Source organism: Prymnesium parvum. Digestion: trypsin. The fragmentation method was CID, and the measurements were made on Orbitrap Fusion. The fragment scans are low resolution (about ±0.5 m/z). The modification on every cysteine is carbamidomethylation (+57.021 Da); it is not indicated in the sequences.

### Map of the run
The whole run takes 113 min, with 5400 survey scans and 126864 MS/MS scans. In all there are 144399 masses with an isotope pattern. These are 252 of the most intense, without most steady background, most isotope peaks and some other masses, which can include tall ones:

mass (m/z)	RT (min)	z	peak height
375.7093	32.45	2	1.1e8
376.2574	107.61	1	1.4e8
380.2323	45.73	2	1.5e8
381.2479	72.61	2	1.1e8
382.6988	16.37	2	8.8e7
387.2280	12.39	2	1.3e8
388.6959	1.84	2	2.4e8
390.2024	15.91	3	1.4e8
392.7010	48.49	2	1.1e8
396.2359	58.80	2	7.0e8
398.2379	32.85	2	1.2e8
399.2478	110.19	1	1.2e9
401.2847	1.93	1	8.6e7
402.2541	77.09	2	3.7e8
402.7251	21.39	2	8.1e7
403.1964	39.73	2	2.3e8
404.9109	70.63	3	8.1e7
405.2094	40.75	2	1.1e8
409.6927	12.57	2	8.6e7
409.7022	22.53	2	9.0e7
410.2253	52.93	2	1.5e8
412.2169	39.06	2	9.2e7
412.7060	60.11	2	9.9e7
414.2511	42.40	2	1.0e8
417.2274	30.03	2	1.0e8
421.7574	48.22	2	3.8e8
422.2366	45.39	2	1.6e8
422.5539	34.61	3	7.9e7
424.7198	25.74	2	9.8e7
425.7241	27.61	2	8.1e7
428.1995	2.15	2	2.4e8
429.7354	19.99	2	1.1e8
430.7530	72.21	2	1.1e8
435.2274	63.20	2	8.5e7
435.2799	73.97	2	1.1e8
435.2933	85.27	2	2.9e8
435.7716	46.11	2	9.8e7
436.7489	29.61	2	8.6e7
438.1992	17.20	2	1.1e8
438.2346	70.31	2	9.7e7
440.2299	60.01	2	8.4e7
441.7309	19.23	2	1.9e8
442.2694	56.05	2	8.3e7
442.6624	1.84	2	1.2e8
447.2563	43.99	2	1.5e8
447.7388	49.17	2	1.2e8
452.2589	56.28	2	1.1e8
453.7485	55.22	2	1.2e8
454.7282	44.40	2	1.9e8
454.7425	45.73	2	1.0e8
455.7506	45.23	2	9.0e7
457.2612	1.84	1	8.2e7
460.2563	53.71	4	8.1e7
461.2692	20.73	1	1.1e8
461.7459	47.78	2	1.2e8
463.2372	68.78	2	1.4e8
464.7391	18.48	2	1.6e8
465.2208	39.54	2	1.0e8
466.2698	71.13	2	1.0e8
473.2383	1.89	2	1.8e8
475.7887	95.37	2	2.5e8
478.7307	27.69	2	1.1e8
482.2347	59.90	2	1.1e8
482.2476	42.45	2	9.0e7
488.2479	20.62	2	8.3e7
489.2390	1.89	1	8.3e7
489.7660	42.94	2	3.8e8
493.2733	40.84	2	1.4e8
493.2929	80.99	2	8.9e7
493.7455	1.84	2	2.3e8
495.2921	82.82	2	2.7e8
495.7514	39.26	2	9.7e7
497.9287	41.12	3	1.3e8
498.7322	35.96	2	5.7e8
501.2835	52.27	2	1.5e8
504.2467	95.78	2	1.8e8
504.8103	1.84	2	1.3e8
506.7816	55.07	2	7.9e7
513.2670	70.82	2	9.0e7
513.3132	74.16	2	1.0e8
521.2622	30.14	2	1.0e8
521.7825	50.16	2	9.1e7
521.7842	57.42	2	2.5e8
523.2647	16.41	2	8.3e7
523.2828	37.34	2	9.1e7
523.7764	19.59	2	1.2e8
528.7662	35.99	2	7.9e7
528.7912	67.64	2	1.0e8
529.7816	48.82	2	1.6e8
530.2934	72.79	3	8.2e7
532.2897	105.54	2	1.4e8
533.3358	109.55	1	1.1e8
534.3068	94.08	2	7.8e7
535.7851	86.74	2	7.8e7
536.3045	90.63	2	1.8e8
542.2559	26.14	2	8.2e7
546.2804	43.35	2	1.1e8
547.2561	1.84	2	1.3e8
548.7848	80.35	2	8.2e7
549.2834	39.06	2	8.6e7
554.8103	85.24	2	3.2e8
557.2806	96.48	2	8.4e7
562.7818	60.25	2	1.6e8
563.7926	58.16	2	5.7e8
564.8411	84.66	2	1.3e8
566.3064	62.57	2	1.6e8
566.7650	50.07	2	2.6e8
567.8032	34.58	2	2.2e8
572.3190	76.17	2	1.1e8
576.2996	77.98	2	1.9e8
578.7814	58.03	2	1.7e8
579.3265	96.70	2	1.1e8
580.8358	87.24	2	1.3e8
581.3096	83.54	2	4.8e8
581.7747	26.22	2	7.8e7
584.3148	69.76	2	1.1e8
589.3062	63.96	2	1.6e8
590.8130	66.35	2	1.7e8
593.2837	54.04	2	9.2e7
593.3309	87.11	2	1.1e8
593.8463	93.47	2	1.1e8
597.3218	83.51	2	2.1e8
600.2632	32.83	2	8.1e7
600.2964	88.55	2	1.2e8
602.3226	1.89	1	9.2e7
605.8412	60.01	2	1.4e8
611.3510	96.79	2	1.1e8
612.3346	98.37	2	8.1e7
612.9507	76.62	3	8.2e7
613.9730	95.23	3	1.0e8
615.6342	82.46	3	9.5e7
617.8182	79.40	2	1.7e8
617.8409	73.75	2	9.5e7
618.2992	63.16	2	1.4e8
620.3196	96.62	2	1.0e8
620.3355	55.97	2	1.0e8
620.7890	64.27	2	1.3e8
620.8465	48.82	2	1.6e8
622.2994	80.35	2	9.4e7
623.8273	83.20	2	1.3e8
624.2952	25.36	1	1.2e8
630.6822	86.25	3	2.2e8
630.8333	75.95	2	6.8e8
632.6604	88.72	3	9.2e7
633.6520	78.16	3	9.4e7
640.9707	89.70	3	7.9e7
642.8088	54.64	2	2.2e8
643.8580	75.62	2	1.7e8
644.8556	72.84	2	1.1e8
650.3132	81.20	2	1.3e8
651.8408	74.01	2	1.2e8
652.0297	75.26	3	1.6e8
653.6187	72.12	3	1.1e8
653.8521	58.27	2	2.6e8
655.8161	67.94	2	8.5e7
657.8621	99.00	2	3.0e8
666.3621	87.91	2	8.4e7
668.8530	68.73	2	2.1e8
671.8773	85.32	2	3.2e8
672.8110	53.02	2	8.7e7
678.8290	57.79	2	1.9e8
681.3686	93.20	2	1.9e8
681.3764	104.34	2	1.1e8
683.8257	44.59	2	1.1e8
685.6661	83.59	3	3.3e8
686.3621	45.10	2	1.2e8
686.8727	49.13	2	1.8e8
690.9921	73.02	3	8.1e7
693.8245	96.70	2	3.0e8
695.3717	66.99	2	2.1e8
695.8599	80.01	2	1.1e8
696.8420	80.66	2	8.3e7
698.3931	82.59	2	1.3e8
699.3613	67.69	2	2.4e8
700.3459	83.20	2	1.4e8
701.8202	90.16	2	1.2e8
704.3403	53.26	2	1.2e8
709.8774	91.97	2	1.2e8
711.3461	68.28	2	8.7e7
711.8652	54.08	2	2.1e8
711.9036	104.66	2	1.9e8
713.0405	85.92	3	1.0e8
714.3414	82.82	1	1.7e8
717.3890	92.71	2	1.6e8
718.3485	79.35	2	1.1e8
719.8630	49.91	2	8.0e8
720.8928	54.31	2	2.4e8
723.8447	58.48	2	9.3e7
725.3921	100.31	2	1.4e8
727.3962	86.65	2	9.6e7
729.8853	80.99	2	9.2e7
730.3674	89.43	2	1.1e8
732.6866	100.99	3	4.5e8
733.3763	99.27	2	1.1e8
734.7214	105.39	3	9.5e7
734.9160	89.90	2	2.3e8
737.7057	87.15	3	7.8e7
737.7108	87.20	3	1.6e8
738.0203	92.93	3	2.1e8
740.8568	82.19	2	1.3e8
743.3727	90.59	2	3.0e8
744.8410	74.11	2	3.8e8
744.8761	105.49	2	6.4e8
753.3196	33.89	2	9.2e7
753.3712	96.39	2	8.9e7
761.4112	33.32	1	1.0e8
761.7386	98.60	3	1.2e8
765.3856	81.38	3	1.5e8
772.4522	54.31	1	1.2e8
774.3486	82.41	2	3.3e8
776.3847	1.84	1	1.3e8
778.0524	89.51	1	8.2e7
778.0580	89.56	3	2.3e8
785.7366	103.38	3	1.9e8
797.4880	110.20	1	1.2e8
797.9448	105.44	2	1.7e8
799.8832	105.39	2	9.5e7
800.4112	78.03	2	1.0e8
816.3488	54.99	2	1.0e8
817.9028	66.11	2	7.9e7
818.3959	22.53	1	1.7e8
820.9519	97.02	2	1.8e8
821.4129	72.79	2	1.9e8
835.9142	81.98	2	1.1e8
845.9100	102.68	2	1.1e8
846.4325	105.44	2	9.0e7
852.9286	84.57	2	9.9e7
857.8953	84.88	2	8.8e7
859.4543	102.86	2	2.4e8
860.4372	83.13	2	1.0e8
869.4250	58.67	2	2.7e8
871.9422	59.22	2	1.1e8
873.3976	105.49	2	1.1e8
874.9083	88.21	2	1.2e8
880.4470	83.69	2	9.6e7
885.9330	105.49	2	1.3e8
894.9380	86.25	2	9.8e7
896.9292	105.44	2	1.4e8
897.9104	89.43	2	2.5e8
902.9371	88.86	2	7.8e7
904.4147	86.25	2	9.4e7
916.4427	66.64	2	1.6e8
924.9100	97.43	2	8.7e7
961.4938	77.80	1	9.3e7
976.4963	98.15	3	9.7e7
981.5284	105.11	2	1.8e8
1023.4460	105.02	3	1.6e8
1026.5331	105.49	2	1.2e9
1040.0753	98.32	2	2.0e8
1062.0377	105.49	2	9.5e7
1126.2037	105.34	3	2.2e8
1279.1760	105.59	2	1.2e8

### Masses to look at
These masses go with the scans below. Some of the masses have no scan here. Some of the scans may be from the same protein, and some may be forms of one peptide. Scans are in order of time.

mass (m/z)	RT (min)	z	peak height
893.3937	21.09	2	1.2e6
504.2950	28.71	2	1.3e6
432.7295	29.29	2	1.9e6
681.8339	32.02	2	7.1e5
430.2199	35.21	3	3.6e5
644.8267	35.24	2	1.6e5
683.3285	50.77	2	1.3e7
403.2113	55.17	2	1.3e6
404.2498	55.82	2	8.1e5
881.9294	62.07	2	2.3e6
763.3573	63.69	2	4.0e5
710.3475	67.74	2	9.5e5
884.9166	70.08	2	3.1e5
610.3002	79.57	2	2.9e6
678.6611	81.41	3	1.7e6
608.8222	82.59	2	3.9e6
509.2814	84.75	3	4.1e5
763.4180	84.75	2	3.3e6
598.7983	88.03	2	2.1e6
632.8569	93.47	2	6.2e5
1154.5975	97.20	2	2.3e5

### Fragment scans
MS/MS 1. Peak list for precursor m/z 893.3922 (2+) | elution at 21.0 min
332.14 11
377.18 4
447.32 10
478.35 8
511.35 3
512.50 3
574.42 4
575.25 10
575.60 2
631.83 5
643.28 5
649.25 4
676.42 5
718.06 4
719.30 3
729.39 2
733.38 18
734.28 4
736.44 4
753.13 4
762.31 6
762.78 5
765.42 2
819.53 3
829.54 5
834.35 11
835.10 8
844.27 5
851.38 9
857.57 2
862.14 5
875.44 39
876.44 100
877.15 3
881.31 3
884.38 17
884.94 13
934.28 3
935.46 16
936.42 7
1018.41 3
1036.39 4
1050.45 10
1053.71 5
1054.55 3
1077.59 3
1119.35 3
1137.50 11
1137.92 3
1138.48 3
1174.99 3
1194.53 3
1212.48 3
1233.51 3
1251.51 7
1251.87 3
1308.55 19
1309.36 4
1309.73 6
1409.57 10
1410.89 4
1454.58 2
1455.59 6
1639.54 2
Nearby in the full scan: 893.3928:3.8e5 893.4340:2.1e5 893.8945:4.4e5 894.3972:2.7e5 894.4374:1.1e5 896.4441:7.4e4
Sequence: VYNTGNSDTTGTQDGQK (confident)
Protein: lactoylglutathione lyase (AB1Y20_004699, A0AB34IZJ3)
Marked peaks: 1308.55 (y13) | 733.38 (y7) | 884.38 (parent-H2O++) | 935.46 (y9) | 1137.50 (y11) | 332.14 (y3) | 834.35 (y8) | 447.32 (y4) | 575.25 (y5) | 1050.45 (y10) | 1409.57 (y14) | 851.38 (b8) | 835.10 (y16-H2O++) | 478.35 (b4) | 1251.51 (y12) | 936.42 (y9 isotope) | 762.31 (y15++) | 676.42 (y6) | 1309.36 (y13 isotope) | 734.28 (y7 isotope) | 649.25 (b6) | 736.44 (b7) | 1036.39 (b10-NH3) | 377.18 (b3) | 934.28 (b9-H2O) | 1233.51 (y12-H2O) | 1194.53 (b12-NH3) | 1454.58 (b14) | 1639.54 (b16)

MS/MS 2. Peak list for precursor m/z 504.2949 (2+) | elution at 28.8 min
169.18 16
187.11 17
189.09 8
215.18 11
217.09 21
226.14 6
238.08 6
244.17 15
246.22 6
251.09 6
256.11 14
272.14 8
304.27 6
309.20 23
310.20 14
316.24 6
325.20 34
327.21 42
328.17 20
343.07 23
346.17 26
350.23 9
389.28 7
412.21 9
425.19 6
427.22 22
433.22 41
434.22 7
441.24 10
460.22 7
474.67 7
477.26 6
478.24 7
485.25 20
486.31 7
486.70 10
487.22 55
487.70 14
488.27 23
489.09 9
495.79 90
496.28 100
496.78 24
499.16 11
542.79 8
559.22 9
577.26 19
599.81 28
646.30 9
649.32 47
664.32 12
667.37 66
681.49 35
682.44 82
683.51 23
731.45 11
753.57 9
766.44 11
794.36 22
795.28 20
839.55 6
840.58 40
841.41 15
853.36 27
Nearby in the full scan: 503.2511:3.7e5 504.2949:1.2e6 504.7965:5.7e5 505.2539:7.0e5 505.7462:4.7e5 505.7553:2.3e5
Sequence: unknown

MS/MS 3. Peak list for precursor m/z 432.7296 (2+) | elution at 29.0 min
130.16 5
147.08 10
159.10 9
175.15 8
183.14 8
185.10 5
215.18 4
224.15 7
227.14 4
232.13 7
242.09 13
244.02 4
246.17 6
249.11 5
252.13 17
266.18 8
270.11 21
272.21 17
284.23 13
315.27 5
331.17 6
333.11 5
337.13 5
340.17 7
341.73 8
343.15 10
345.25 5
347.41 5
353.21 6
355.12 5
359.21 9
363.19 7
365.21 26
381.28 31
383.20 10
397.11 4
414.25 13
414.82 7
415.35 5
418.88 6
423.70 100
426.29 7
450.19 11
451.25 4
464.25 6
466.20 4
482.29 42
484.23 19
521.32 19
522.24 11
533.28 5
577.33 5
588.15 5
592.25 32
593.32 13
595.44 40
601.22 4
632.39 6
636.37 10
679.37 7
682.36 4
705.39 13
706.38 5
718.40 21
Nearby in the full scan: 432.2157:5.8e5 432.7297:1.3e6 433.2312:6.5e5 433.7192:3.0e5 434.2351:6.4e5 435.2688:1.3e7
Sequence: SASLYAPR (leaning)
Protein: adenosine deaminase (AB1Y20_003414, A0AB34JBS7), if the peptide is right
Marked peaks: 423.70 (parent-H2O++) | 272.21 (y2) | 593.32 (b6) | 343.15 (y3) | 159.10 (b2) | 359.21 (b4) | 175.15 (y1) | 246.17 (b3) | 331.17 (a4)

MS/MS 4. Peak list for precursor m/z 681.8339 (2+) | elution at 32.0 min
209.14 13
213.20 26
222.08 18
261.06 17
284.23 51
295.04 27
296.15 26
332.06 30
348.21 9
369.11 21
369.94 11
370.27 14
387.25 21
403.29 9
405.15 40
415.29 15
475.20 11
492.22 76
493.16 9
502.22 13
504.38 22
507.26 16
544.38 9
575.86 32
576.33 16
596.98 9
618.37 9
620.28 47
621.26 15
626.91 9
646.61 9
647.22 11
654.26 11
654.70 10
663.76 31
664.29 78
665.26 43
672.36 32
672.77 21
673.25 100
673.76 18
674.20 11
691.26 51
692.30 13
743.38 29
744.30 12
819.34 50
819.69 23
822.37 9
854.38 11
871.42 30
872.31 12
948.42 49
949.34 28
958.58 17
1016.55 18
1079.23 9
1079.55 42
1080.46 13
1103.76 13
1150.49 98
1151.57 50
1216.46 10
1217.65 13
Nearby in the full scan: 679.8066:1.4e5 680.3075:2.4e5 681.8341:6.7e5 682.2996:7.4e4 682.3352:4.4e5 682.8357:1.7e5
Sequence: LVAMEQAQSGSNK (confident)
Protein: ADF-H domain-containing protein (AB1Y20_004309, A0AB34IYY8)
Marked peaks: 1150.49 (y11) | 492.22 (y5) | 284.23 (b3) | 691.26 (y7) | 1151.57 (y11 isotope) | 819.34 (y8) | 948.42 (y9) | 620.28 (y6) | 1079.55 (y10) | 405.15 (y4) | 575.86 (y11++) | 672.36 (b6) | 871.42 (b8) | 743.38 (b7) | 949.34 (y9 isotope) | 213.20 (b2) | 672.77 (parent-H2O++) | 387.25 (a4) | 261.06 (y2) | 958.58 (b9) | 415.29 (b4) | 621.26 (y6 isotope) | 1080.46 (y10 isotope) | 692.30 (y7 isotope) | 872.31 (b8 isotope) | 744.30 (b7 isotope) | 654.26 (b6-H2O) | 475.20 (y5-NH3 or y9++) | 854.38 (b8-NH3) | 1216.46 (b12) | 348.21 (y3) | 493.16 (y5 isotope) | 544.38 (b5)

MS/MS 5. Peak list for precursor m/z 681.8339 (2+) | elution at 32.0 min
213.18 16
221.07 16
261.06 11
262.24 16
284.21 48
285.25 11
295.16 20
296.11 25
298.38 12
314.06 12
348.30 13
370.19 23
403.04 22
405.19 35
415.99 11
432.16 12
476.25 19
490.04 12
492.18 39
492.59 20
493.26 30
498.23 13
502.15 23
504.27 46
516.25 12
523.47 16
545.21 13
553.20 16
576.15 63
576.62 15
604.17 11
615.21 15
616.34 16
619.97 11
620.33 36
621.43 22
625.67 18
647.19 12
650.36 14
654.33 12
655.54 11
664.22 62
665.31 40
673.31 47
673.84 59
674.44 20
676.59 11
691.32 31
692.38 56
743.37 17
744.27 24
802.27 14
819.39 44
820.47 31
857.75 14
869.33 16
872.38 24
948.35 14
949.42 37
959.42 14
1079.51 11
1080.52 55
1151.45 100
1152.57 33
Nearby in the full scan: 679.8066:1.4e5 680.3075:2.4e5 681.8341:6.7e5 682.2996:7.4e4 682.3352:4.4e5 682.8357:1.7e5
The same precursor as scan 4 and at about the same time. Recurring here: that scan's y3, y4, y5, y6, y7, y8, y9 and y10.
Sequence: LVAMEQAQSGSNK (confident)
Protein: ADF-H domain-containing protein (AB1Y20_004309, A0AB34IYY8)
Marked peaks: 284.21 (b3) | 819.39 (y8) | 492.18 (y5) | 620.33 (y6) | 405.19 (y4) | 691.32 (y7) | 743.37 (b7) | 213.18 (b2) | 948.35 (y9) | 348.30 (y3) | 654.33 (b6-H2O) | 516.25 (a5) | 261.06 (y2) | 1079.51 (y10)

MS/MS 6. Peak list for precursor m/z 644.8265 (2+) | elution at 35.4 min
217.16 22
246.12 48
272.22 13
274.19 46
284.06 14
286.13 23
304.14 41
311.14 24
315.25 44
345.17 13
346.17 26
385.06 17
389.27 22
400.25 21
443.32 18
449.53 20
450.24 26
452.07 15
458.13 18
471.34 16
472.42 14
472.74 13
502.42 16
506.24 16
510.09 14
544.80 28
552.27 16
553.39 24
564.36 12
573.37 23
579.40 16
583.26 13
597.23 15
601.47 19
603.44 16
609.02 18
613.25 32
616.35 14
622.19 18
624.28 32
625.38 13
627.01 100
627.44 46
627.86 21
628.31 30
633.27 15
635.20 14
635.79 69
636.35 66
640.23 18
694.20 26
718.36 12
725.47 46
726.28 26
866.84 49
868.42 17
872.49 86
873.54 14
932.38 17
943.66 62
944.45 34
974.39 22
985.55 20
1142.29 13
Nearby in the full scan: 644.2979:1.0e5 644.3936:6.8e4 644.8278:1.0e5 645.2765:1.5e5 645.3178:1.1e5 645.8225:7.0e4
Sequence: SSEIFTATHPAK (confident)
Protein: Calx-beta domain-containing protein (AB1Y20_004853, A0AB34J0D9)
Marked peaks: 872.49 (y8) | 635.79 (parent-H2O++) | 725.47 (y7) | 315.25 (y3) | 304.14 (b3) | 624.28 (y6) | 726.28 (y7 isotope) | 553.39 (y5) | 286.13 (b3-H2O) | 974.39 (b9) | 389.27 (a4) | 985.55 (y9) | 601.47 (y11++) | 873.54 (y8 isotope) | 625.38 (y6 isotope) | 564.36 (b5) | 718.36 (b7-H2O)

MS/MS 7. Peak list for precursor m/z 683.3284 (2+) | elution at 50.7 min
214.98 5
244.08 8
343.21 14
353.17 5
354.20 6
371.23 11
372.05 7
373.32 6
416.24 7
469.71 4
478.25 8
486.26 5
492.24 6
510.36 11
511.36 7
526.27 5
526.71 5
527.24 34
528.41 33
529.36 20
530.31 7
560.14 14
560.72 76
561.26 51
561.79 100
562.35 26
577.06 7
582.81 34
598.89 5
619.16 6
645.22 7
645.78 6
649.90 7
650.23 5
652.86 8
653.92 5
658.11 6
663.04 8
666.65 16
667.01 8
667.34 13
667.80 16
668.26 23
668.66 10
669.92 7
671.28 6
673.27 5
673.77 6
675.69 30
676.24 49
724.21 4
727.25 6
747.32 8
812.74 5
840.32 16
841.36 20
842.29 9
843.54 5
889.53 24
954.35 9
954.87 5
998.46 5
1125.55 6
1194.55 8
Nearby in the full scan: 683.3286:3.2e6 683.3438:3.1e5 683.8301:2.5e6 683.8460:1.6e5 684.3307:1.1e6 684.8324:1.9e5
Sequence: not identified

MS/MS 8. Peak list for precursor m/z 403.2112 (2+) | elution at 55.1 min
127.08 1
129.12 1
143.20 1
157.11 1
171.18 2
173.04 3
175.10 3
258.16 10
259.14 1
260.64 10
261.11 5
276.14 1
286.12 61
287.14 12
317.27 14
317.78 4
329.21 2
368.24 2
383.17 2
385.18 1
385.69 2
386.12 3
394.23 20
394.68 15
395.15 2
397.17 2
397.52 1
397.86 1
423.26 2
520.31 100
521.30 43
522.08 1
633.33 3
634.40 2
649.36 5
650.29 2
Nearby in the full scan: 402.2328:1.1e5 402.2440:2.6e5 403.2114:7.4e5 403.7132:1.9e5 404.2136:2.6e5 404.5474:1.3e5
Sequence: GDIPFTR (confident)
Protein: Peptidyl-prolyl cis-trans isomerase (AB1Y20_010174, A0AB34K772)
Marked peaks: 520.31 (y4) | 286.12 (b3) | 521.30 (y4 isotope) | 394.23 (parent-H2O++) | 317.27 (y5++) | 260.64 (y4++) | 258.16 (a3 or y2-H2O) | 173.04 (b2) | 633.33 (y5) | 175.10 (y1) | 383.17 (b4) | 423.26 (y3)

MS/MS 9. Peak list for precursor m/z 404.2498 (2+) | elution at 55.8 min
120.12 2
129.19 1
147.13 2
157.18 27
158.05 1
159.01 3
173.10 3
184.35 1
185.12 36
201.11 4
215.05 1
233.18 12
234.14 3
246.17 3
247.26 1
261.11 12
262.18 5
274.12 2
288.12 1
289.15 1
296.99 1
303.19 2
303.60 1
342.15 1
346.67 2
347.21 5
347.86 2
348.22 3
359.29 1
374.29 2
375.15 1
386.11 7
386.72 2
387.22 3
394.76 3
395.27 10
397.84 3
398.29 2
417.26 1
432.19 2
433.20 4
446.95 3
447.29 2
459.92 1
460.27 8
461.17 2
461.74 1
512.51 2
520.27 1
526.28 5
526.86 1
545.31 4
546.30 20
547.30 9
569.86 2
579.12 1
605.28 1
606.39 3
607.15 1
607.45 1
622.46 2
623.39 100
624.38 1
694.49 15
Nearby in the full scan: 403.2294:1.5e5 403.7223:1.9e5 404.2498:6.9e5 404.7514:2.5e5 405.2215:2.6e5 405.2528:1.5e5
Sequence: LAYITVK (confident)
Protein: Calx-beta domain-containing protein (AB1Y20_004853, A0AB34J0D9)
Marked peaks: 623.39 (y5) | 185.12 (b2) | 157.18 (a2) | 694.49 (y6) | 395.27 (parent-H2O++) | 460.27 (y4) | 347.21 (y3) | 246.17 (y2) | 606.39 (y5-NH3) | 461.17 (y4 isotope) | 624.38 (y5 isotope)

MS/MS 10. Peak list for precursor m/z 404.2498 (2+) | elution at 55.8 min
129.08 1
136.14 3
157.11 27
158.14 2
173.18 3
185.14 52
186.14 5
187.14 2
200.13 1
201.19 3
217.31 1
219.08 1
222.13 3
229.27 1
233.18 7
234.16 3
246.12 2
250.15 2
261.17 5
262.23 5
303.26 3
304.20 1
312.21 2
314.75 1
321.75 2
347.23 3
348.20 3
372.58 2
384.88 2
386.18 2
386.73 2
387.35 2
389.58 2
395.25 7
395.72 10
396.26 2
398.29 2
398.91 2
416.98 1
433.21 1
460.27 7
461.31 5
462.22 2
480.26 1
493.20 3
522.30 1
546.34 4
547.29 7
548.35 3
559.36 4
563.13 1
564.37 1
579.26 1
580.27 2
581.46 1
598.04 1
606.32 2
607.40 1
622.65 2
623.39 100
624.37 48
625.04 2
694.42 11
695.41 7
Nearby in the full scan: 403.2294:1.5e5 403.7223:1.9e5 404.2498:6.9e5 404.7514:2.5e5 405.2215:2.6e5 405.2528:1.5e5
Same precursor as scan 9 and at about the same time. Recurring here: scan 9's b2, y2, y3, y4, y5 and y6.
Sequence: LAYITVK (confident)
Protein: Calx-beta domain-containing protein (AB1Y20_004853, A0AB34J0D9)
Marked peaks: 623.39 (y5) | 185.14 (b2) | 624.37 (y5 isotope) | 157.11 (a2) | 694.42 (y6) | 460.27 (y4) | 395.25 (parent-H2O++) | 461.31 (b4) | 136.14 (imm. Y) | 347.23 (y3) | 246.12 (y2) | 312.21 (y5++) | 462.22 (b4 isotope)

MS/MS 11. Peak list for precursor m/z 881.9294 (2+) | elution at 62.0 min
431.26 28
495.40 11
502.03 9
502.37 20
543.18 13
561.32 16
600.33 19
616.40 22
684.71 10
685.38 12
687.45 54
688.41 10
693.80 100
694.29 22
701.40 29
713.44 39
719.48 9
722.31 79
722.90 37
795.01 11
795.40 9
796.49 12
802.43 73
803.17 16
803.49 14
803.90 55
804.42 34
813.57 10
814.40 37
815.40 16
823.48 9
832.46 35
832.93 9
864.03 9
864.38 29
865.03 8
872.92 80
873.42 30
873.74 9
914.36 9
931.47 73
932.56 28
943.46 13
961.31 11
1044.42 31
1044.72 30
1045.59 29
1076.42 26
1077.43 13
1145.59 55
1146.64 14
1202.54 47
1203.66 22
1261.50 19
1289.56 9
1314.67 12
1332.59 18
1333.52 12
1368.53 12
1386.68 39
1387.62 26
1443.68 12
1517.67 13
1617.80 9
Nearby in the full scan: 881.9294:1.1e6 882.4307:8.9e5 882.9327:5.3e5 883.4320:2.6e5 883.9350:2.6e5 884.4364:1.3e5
Sequence: VGYGPSGTLEDANAGQVK (confident)
Protein: Peptidyl-prolyl cis-trans isomerase (AB1Y20_010174, A0AB34K772)
Marked peaks: 693.80 (y14++) | 872.92 (parent-H2O++) | 722.31 (y15++) | 802.43 (y8) | 931.47 (y9) | 1145.59 (y11) | 803.90 (y16++) | 687.45 (y7) | 1202.54 (y12) | 1386.68 (y14) | 814.40 (b9-H2O) | 832.46 (b9) | 1044.42 (y10) | 701.40 (b8-H2O) | 932.56 (y9 isotope) | 431.26 (y4) | 1076.42 (b11) | 1387.62 (y14 isotope) | 1203.66 (y12 isotope) | 616.40 (y6) | 502.37 (y5) | 1261.50 (b13) | 600.33 (b7-H2O) | 1332.59 (b14) | 561.32 (b6) | 815.40 (b9-H2O isotope) | 1146.64 (y11 isotope) | 943.46 (b10-H2O) | 1077.43 (b11 isotope) | 543.18 (b6-H2O) | 1517.67 (b16) | 1314.67 (b14-H2O) | 1443.68 (y15) | 1333.52 (b14 isotope) | 688.41 (y7 isotope) | 719.48 (b8) | 1289.56 (y13)

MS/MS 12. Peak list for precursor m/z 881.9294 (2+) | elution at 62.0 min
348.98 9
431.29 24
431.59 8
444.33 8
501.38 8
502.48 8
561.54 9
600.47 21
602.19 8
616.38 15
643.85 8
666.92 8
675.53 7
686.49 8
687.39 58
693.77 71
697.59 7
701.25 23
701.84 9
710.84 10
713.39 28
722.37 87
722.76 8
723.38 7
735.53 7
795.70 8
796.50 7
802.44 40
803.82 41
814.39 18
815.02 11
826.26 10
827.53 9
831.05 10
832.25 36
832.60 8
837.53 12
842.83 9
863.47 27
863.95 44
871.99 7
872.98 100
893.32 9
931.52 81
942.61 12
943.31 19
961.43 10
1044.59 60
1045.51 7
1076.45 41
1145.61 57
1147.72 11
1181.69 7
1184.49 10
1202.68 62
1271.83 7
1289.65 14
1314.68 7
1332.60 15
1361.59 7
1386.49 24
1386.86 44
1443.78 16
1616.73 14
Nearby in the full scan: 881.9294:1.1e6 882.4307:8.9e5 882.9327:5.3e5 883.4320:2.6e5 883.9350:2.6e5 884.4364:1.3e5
The same precursor as scan 11 and at about the same time. Recurring here: that scan's y11, y12, y13, y14, y14++, y15, y15++ and y16++.
Sequence: VGYGPSGTLEDANAGQVK (confident)
Protein: Peptidyl-prolyl cis-trans isomerase (AB1Y20_010174, A0AB34K772)
Marked peaks: 872.98 (parent-H2O++) | 722.37 (y15++) | 931.52 (y9) | 693.77 (y14++) | 1202.68 (y12) | 1044.59 (y10) | 687.39 (y7) | 1145.61 (y11) | 1386.86 (y14) | 803.82 (y16++) | 1076.45 (b11) | 802.44 (y8) | 713.39 (y15-H2O++) | 431.29 (y4) | 701.25 (b8-H2O) | 814.39 (b9-H2O) | 1443.78 (y15) | 1332.60 (b14) | 616.38 (y6) | 1616.73 (b17) | 1289.65 (y13) | 961.43 (b10) | 1314.68 (b14-H2O) | 1361.59 (a15) | 1045.51 (y10 isotope)

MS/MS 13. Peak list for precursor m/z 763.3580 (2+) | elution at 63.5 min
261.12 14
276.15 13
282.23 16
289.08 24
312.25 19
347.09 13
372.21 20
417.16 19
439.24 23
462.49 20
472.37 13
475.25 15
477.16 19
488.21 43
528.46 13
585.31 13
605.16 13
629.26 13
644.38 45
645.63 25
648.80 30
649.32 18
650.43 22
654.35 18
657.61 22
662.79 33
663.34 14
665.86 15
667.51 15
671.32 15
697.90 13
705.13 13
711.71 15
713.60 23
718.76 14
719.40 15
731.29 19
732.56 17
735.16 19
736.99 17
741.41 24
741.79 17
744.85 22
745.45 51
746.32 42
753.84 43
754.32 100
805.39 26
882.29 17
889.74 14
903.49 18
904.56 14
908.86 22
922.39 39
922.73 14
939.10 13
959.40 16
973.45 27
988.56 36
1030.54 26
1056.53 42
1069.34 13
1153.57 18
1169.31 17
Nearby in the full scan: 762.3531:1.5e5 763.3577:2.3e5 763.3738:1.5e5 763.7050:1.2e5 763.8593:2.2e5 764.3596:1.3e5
Sequence: LAQSGFYDGGAFHR (fairly confident)
Protein: Peptidyl-prolyl cis-trans isomerase (AB1Y20_010174, A0AB34K772)
Marked peaks: 754.32 (parent-H2O++) | 644.38 (y6) | 922.39 (y8) | 439.24 (b5-H2O) | 372.21 (a4) | 312.25 (y2) | 882.29 (b8) | 671.32 (y12++) | 1069.34 (y9)

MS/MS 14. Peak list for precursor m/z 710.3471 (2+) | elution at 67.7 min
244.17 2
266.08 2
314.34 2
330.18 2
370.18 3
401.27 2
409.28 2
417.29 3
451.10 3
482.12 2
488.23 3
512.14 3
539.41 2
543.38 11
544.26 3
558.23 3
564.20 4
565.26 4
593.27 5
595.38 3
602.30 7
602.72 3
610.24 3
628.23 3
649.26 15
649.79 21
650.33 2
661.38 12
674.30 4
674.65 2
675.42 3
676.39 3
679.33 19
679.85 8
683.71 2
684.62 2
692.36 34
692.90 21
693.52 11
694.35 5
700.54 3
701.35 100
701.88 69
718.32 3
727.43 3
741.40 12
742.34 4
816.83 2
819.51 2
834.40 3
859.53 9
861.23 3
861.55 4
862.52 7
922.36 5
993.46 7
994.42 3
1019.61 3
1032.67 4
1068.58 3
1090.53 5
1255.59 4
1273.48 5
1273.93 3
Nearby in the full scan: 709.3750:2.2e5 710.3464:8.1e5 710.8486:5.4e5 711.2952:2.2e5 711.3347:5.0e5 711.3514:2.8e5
Sequence: none found

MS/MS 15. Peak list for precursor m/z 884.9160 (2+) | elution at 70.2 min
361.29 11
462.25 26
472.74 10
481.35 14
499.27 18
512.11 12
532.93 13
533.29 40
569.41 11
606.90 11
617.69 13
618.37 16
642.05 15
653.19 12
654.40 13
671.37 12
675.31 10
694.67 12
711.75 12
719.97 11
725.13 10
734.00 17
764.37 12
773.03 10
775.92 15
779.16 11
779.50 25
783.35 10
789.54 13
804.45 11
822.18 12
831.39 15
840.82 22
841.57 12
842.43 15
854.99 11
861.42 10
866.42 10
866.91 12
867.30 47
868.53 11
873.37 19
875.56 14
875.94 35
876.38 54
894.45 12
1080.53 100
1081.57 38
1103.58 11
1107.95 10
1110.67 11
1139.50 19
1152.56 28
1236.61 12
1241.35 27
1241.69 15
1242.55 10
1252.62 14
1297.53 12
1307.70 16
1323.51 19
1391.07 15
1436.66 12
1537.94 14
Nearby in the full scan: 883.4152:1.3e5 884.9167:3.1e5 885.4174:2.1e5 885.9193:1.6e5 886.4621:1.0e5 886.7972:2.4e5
Sequence: TVSGTATAGEDFVATEGR (confident)
Protein: Calx-beta domain-containing protein (AB1Y20_004853, A0AB34J0D9)
Marked peaks: 1080.53 (y10) | 533.29 (y5) | 1081.57 (y10 isotope) | 875.94 (parent-H2O++) | 462.25 (y4) | 779.50 (y7) | 1323.51 (y13) | 499.27 (b6-H2O) | 1307.70 (b14) | 618.37 (b7) | 1252.62 (y12) | 1236.61 (b13) | 671.37 (b8-H2O) | 894.45 (y8) | 361.29 (y3)

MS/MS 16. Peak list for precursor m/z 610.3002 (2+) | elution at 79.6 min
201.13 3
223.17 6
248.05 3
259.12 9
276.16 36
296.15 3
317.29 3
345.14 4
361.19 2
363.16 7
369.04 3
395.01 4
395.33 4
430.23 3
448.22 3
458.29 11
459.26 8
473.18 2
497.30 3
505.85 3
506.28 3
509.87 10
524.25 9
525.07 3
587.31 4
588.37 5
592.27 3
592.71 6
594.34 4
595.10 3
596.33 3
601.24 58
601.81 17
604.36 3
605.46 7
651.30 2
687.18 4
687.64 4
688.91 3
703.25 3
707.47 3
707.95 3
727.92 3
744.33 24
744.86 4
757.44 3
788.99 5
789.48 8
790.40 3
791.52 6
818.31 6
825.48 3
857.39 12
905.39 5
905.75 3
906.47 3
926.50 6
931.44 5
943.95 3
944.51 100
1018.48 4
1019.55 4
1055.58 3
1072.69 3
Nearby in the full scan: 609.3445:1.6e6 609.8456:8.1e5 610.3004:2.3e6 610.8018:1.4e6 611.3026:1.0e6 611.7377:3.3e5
Sequence: FQSLGYEFTK (confident)
Protein: lactoylglutathione lyase (AB1Y20_004699, A0AB34IZJ3)
Marked peaks: 944.51 (y8) | 601.24 (parent-H2O++) | 276.16 (b2) | 744.33 (y6) | 857.39 (y7) | 458.29 (b4-H2O) | 259.12 (b2-NH3) | 524.25 (y4) | 363.16 (b3) | 926.50 (y8-H2O) | 395.33 (y3) | 345.14 (b3-H2O) | 506.28 (y4-H2O) | 825.48 (b7) | 448.22 (a4) | 525.07 (y4 isotope)

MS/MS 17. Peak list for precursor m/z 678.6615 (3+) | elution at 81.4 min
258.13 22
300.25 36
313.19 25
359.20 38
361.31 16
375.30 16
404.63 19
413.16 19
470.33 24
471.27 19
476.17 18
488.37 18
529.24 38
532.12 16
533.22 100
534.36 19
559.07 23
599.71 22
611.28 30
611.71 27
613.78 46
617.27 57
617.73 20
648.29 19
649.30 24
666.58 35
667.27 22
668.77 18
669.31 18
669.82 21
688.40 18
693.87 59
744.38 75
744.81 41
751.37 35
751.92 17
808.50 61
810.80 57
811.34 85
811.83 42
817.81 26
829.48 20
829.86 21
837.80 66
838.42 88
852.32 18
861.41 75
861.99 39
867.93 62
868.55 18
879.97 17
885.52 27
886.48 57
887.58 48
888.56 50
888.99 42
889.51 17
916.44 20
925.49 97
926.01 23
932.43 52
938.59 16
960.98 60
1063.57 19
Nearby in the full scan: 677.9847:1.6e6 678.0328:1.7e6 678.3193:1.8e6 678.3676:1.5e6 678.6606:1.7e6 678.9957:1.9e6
Sequence: AIQSFTGKDDYQFGDITK (confident)
Protein: Uncharacterized protein (AB1Y20_017742, A0AB34JML9)
Marked peaks: 533.22 (y5) | 925.49 (y16++) | 744.38 (y13++) | 861.41 (y15++) | 837.80 (b15++) | 808.50 (y7) | 693.87 (y12++) | 613.78 (b11++) | 751.37 (b13++) | 817.81 (y14++) | 313.19 (b3) | 1063.57 (b10) | 534.36 (y5 isotope) | 648.29 (b6) | 668.77 (b12-H2O++) | 688.40 (b7-NH3) | 476.17 (y4) | 532.12 (b10++) | 361.31 (y3)

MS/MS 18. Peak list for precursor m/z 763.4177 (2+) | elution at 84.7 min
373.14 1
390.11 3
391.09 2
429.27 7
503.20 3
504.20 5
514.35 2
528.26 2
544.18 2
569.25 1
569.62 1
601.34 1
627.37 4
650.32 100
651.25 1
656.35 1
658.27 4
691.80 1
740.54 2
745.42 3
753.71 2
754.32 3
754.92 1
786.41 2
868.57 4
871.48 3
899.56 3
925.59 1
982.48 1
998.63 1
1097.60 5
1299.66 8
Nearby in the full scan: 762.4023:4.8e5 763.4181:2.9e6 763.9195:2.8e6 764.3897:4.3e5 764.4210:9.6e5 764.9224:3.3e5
Sequence: IIPGFVIQGGDPNAK (confident)
Protein: Peptidyl-prolyl cis-trans isomerase (AB1Y20_010174, A0AB34K772)
Marked peaks: 650.32 (y13++) | 1299.66 (y13) | 429.27 (y4) | 1097.60 (b11) | 658.27 (y7) | 868.57 (b8) | 627.37 (b6) | 899.56 (y9) | 754.32 (parent-H2O++) | 786.41 (y8) | 740.54 (b7) | 925.59 (b9) | 601.34 (y6)

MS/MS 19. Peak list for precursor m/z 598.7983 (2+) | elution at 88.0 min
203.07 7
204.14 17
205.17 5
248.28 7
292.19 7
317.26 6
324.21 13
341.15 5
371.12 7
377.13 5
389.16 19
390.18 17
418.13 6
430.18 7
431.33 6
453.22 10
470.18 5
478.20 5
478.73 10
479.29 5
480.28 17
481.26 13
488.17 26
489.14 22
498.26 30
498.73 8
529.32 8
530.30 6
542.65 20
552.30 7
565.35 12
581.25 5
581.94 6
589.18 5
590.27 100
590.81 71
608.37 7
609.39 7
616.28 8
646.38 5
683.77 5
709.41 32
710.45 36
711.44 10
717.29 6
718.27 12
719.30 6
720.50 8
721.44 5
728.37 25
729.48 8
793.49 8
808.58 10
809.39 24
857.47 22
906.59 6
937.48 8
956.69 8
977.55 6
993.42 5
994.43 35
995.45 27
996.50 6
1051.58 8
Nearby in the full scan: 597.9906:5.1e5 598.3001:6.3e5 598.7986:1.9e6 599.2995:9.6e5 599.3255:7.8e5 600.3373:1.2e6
Sequence: SDWVTQYIGK (confident)
Protein: Uncharacterized protein (AB1Y20_017742, A0AB34JML9)
Marked peaks: 590.27 (parent-H2O++) | 994.43 (y8) | 709.41 (y6) | 498.26 (y8++) | 995.45 (y8 isotope) | 488.17 (b4) | 389.16 (b3) | 204.14 (y2) | 480.28 (y4) | 808.58 (y7) | 203.07 (b2) | 608.37 (y5) | 371.12 (b3-H2O) | 317.26 (y3) | 977.55 (y8-NH3) | 717.29 (b6) | 470.18 (b4-H2O) | 993.42 (b8) | 589.18 (b5)

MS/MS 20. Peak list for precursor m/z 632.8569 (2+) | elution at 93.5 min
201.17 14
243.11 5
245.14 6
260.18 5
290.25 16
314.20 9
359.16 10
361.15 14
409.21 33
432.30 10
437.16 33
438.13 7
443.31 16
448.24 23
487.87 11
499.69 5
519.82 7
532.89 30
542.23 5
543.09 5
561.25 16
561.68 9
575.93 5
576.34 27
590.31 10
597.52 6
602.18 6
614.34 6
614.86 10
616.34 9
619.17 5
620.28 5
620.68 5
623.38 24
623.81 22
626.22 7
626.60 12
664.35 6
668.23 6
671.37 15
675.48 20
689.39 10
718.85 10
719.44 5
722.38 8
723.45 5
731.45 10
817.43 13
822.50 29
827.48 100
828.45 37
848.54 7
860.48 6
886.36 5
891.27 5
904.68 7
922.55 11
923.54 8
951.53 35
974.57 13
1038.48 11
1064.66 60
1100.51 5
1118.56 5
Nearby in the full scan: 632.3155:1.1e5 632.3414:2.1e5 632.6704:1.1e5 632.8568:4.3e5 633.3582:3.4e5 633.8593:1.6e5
Sequence: TVIEFVQSTIK (confident)
Protein: Calx-beta domain-containing protein (AB1Y20_004853, A0AB34J0D9)
Marked peaks: 1064.66 (y9) | 951.53 (y8) | 532.89 (y9++) | 822.50 (y7) | 576.34 (y5) | 448.24 (y4) | 623.81 (parent-H2O++) | 675.48 (y6) | 443.31 (b4) | 671.37 (b6-H2O) | 201.17 (b2) | 361.15 (y3) | 817.43 (b7) | 590.31 (b5) | 689.39 (b6) | 314.20 (b3) | 243.11 (y2-NH3) | 1118.56 (b10) | 260.18 (y2)

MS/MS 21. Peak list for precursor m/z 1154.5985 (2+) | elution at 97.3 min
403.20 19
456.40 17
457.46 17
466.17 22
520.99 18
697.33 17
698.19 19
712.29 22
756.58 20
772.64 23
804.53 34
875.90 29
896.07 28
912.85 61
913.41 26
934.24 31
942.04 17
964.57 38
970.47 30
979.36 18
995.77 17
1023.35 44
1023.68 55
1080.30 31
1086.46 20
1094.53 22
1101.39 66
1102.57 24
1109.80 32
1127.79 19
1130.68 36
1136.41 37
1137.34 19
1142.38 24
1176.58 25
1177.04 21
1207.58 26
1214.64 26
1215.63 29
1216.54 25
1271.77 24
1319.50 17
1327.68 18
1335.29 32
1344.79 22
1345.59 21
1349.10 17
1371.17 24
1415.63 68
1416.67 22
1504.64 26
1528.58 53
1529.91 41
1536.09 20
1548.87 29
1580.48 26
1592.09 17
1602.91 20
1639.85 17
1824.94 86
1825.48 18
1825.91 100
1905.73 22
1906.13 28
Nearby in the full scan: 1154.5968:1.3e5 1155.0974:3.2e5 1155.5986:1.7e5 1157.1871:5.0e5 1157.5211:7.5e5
Sequence: LSVALPAQLAENPAETQATMPR (fairly confident)
Protein: Response regulatory domain-containing protein (AB1Y20_011391, A0AB34IPE8)
Marked peaks: 1824.94 (y17) | 1415.63 (y13) | 1101.39 (y10) | 912.85 (y17++) | 1528.58 (y14) | 964.57 (b10) | 804.53 (y7) | 1215.63 (y11) | 1906.13 (b19) | 1207.58 (b12) | 1504.64 (b15) | 1216.54 (y11 isotope) | 1102.57 (y10 isotope) | 1416.67 (y13 isotope) | 1344.79 (y12) | 466.17 (b5-H2O) | 403.20 (y3) | 456.40 (a5) | 1639.85 (y15-NH3)

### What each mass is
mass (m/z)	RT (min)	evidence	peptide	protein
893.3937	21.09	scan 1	VYNTGNSDTTGTQDGQK	lactoylglutathione lyase (A0AB34IZJ3)
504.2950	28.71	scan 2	no label	-
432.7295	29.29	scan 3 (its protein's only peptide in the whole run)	SASLYAPR (uncertain)	adenosine deaminase (A0AB34JBS7), if the peptide is right (rests on one peptide)
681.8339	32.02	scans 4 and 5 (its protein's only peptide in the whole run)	LVAMEQAQSGSNK	ADF-H domain-containing protein (A0AB34IYY8) (rests on one peptide)
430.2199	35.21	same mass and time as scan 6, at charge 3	SSEIFTATHPAK	Calx-beta domain-containing protein (A0AB34J0D9)
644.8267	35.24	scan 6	SSEIFTATHPAK	Calx-beta domain-containing protein (A0AB34J0D9)
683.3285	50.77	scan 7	no label	-
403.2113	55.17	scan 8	GDIPFTR	Peptidyl-prolyl cis-trans isomerase (A0AB34K772)
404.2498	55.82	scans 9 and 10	LAYITVK	Calx-beta domain-containing protein (A0AB34J0D9)
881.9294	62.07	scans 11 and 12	VGYGPSGTLEDANAGQVK	Peptidyl-prolyl cis-trans isomerase (A0AB34K772)
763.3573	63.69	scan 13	LAQSGFYDGGAFHR	Peptidyl-prolyl cis-trans isomerase (A0AB34K772)
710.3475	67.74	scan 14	no label	-
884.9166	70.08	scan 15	TVSGTATAGEDFVATEGR	Calx-beta domain-containing protein (A0AB34J0D9)
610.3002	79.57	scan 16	FQSLGYEFTK	lactoylglutathione lyase (A0AB34IZJ3)
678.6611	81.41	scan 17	AIQSFTGKDDYQFGDITK	Uncharacterized protein (A0AB34JML9)
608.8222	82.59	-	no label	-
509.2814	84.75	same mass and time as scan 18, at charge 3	IIPGFVIQGGDPNAK	Peptidyl-prolyl cis-trans isomerase (A0AB34K772)
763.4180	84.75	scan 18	IIPGFVIQGGDPNAK	Peptidyl-prolyl cis-trans isomerase (A0AB34K772)
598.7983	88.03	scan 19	SDWVTQYIGK	Uncharacterized protein (A0AB34JML9)
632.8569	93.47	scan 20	TVIEFVQSTIK	Calx-beta domain-containing protein (A0AB34J0D9)
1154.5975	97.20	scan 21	LSVALPAQLAENPAETQATMPR	Response regulatory domain-containing protein (A0AB34IPE8)

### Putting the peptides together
- Scans 1 and 16: 2 peptides of lactoylglutathione lyase (AB1Y20_004699, A0AB34IZJ3). These scans cover residues 147-163 and 185-194 of its 246 residues.
- Scans 6, 9, 10, 15 and 20: 4 peptides of Calx-beta domain-containing protein (AB1Y20_004853, A0AB34J0D9). These scans cover residues 393-415, 442-459 and 468-474 of its 895 residues.
- Scans 8, 11, 12, 13 and 18: 4 peptides of Peptidyl-prolyl cis-trans isomerase (AB1Y20_010174, A0AB34K772). These scans cover residues 92-138 and 216-222 of its 231 residues.
- Scans 17 and 19: 2 peptides of Uncharacterized protein (AB1Y20_017742, A0AB34JML9). These scans cover residues 231-240 and 271-288 of its 304 residues.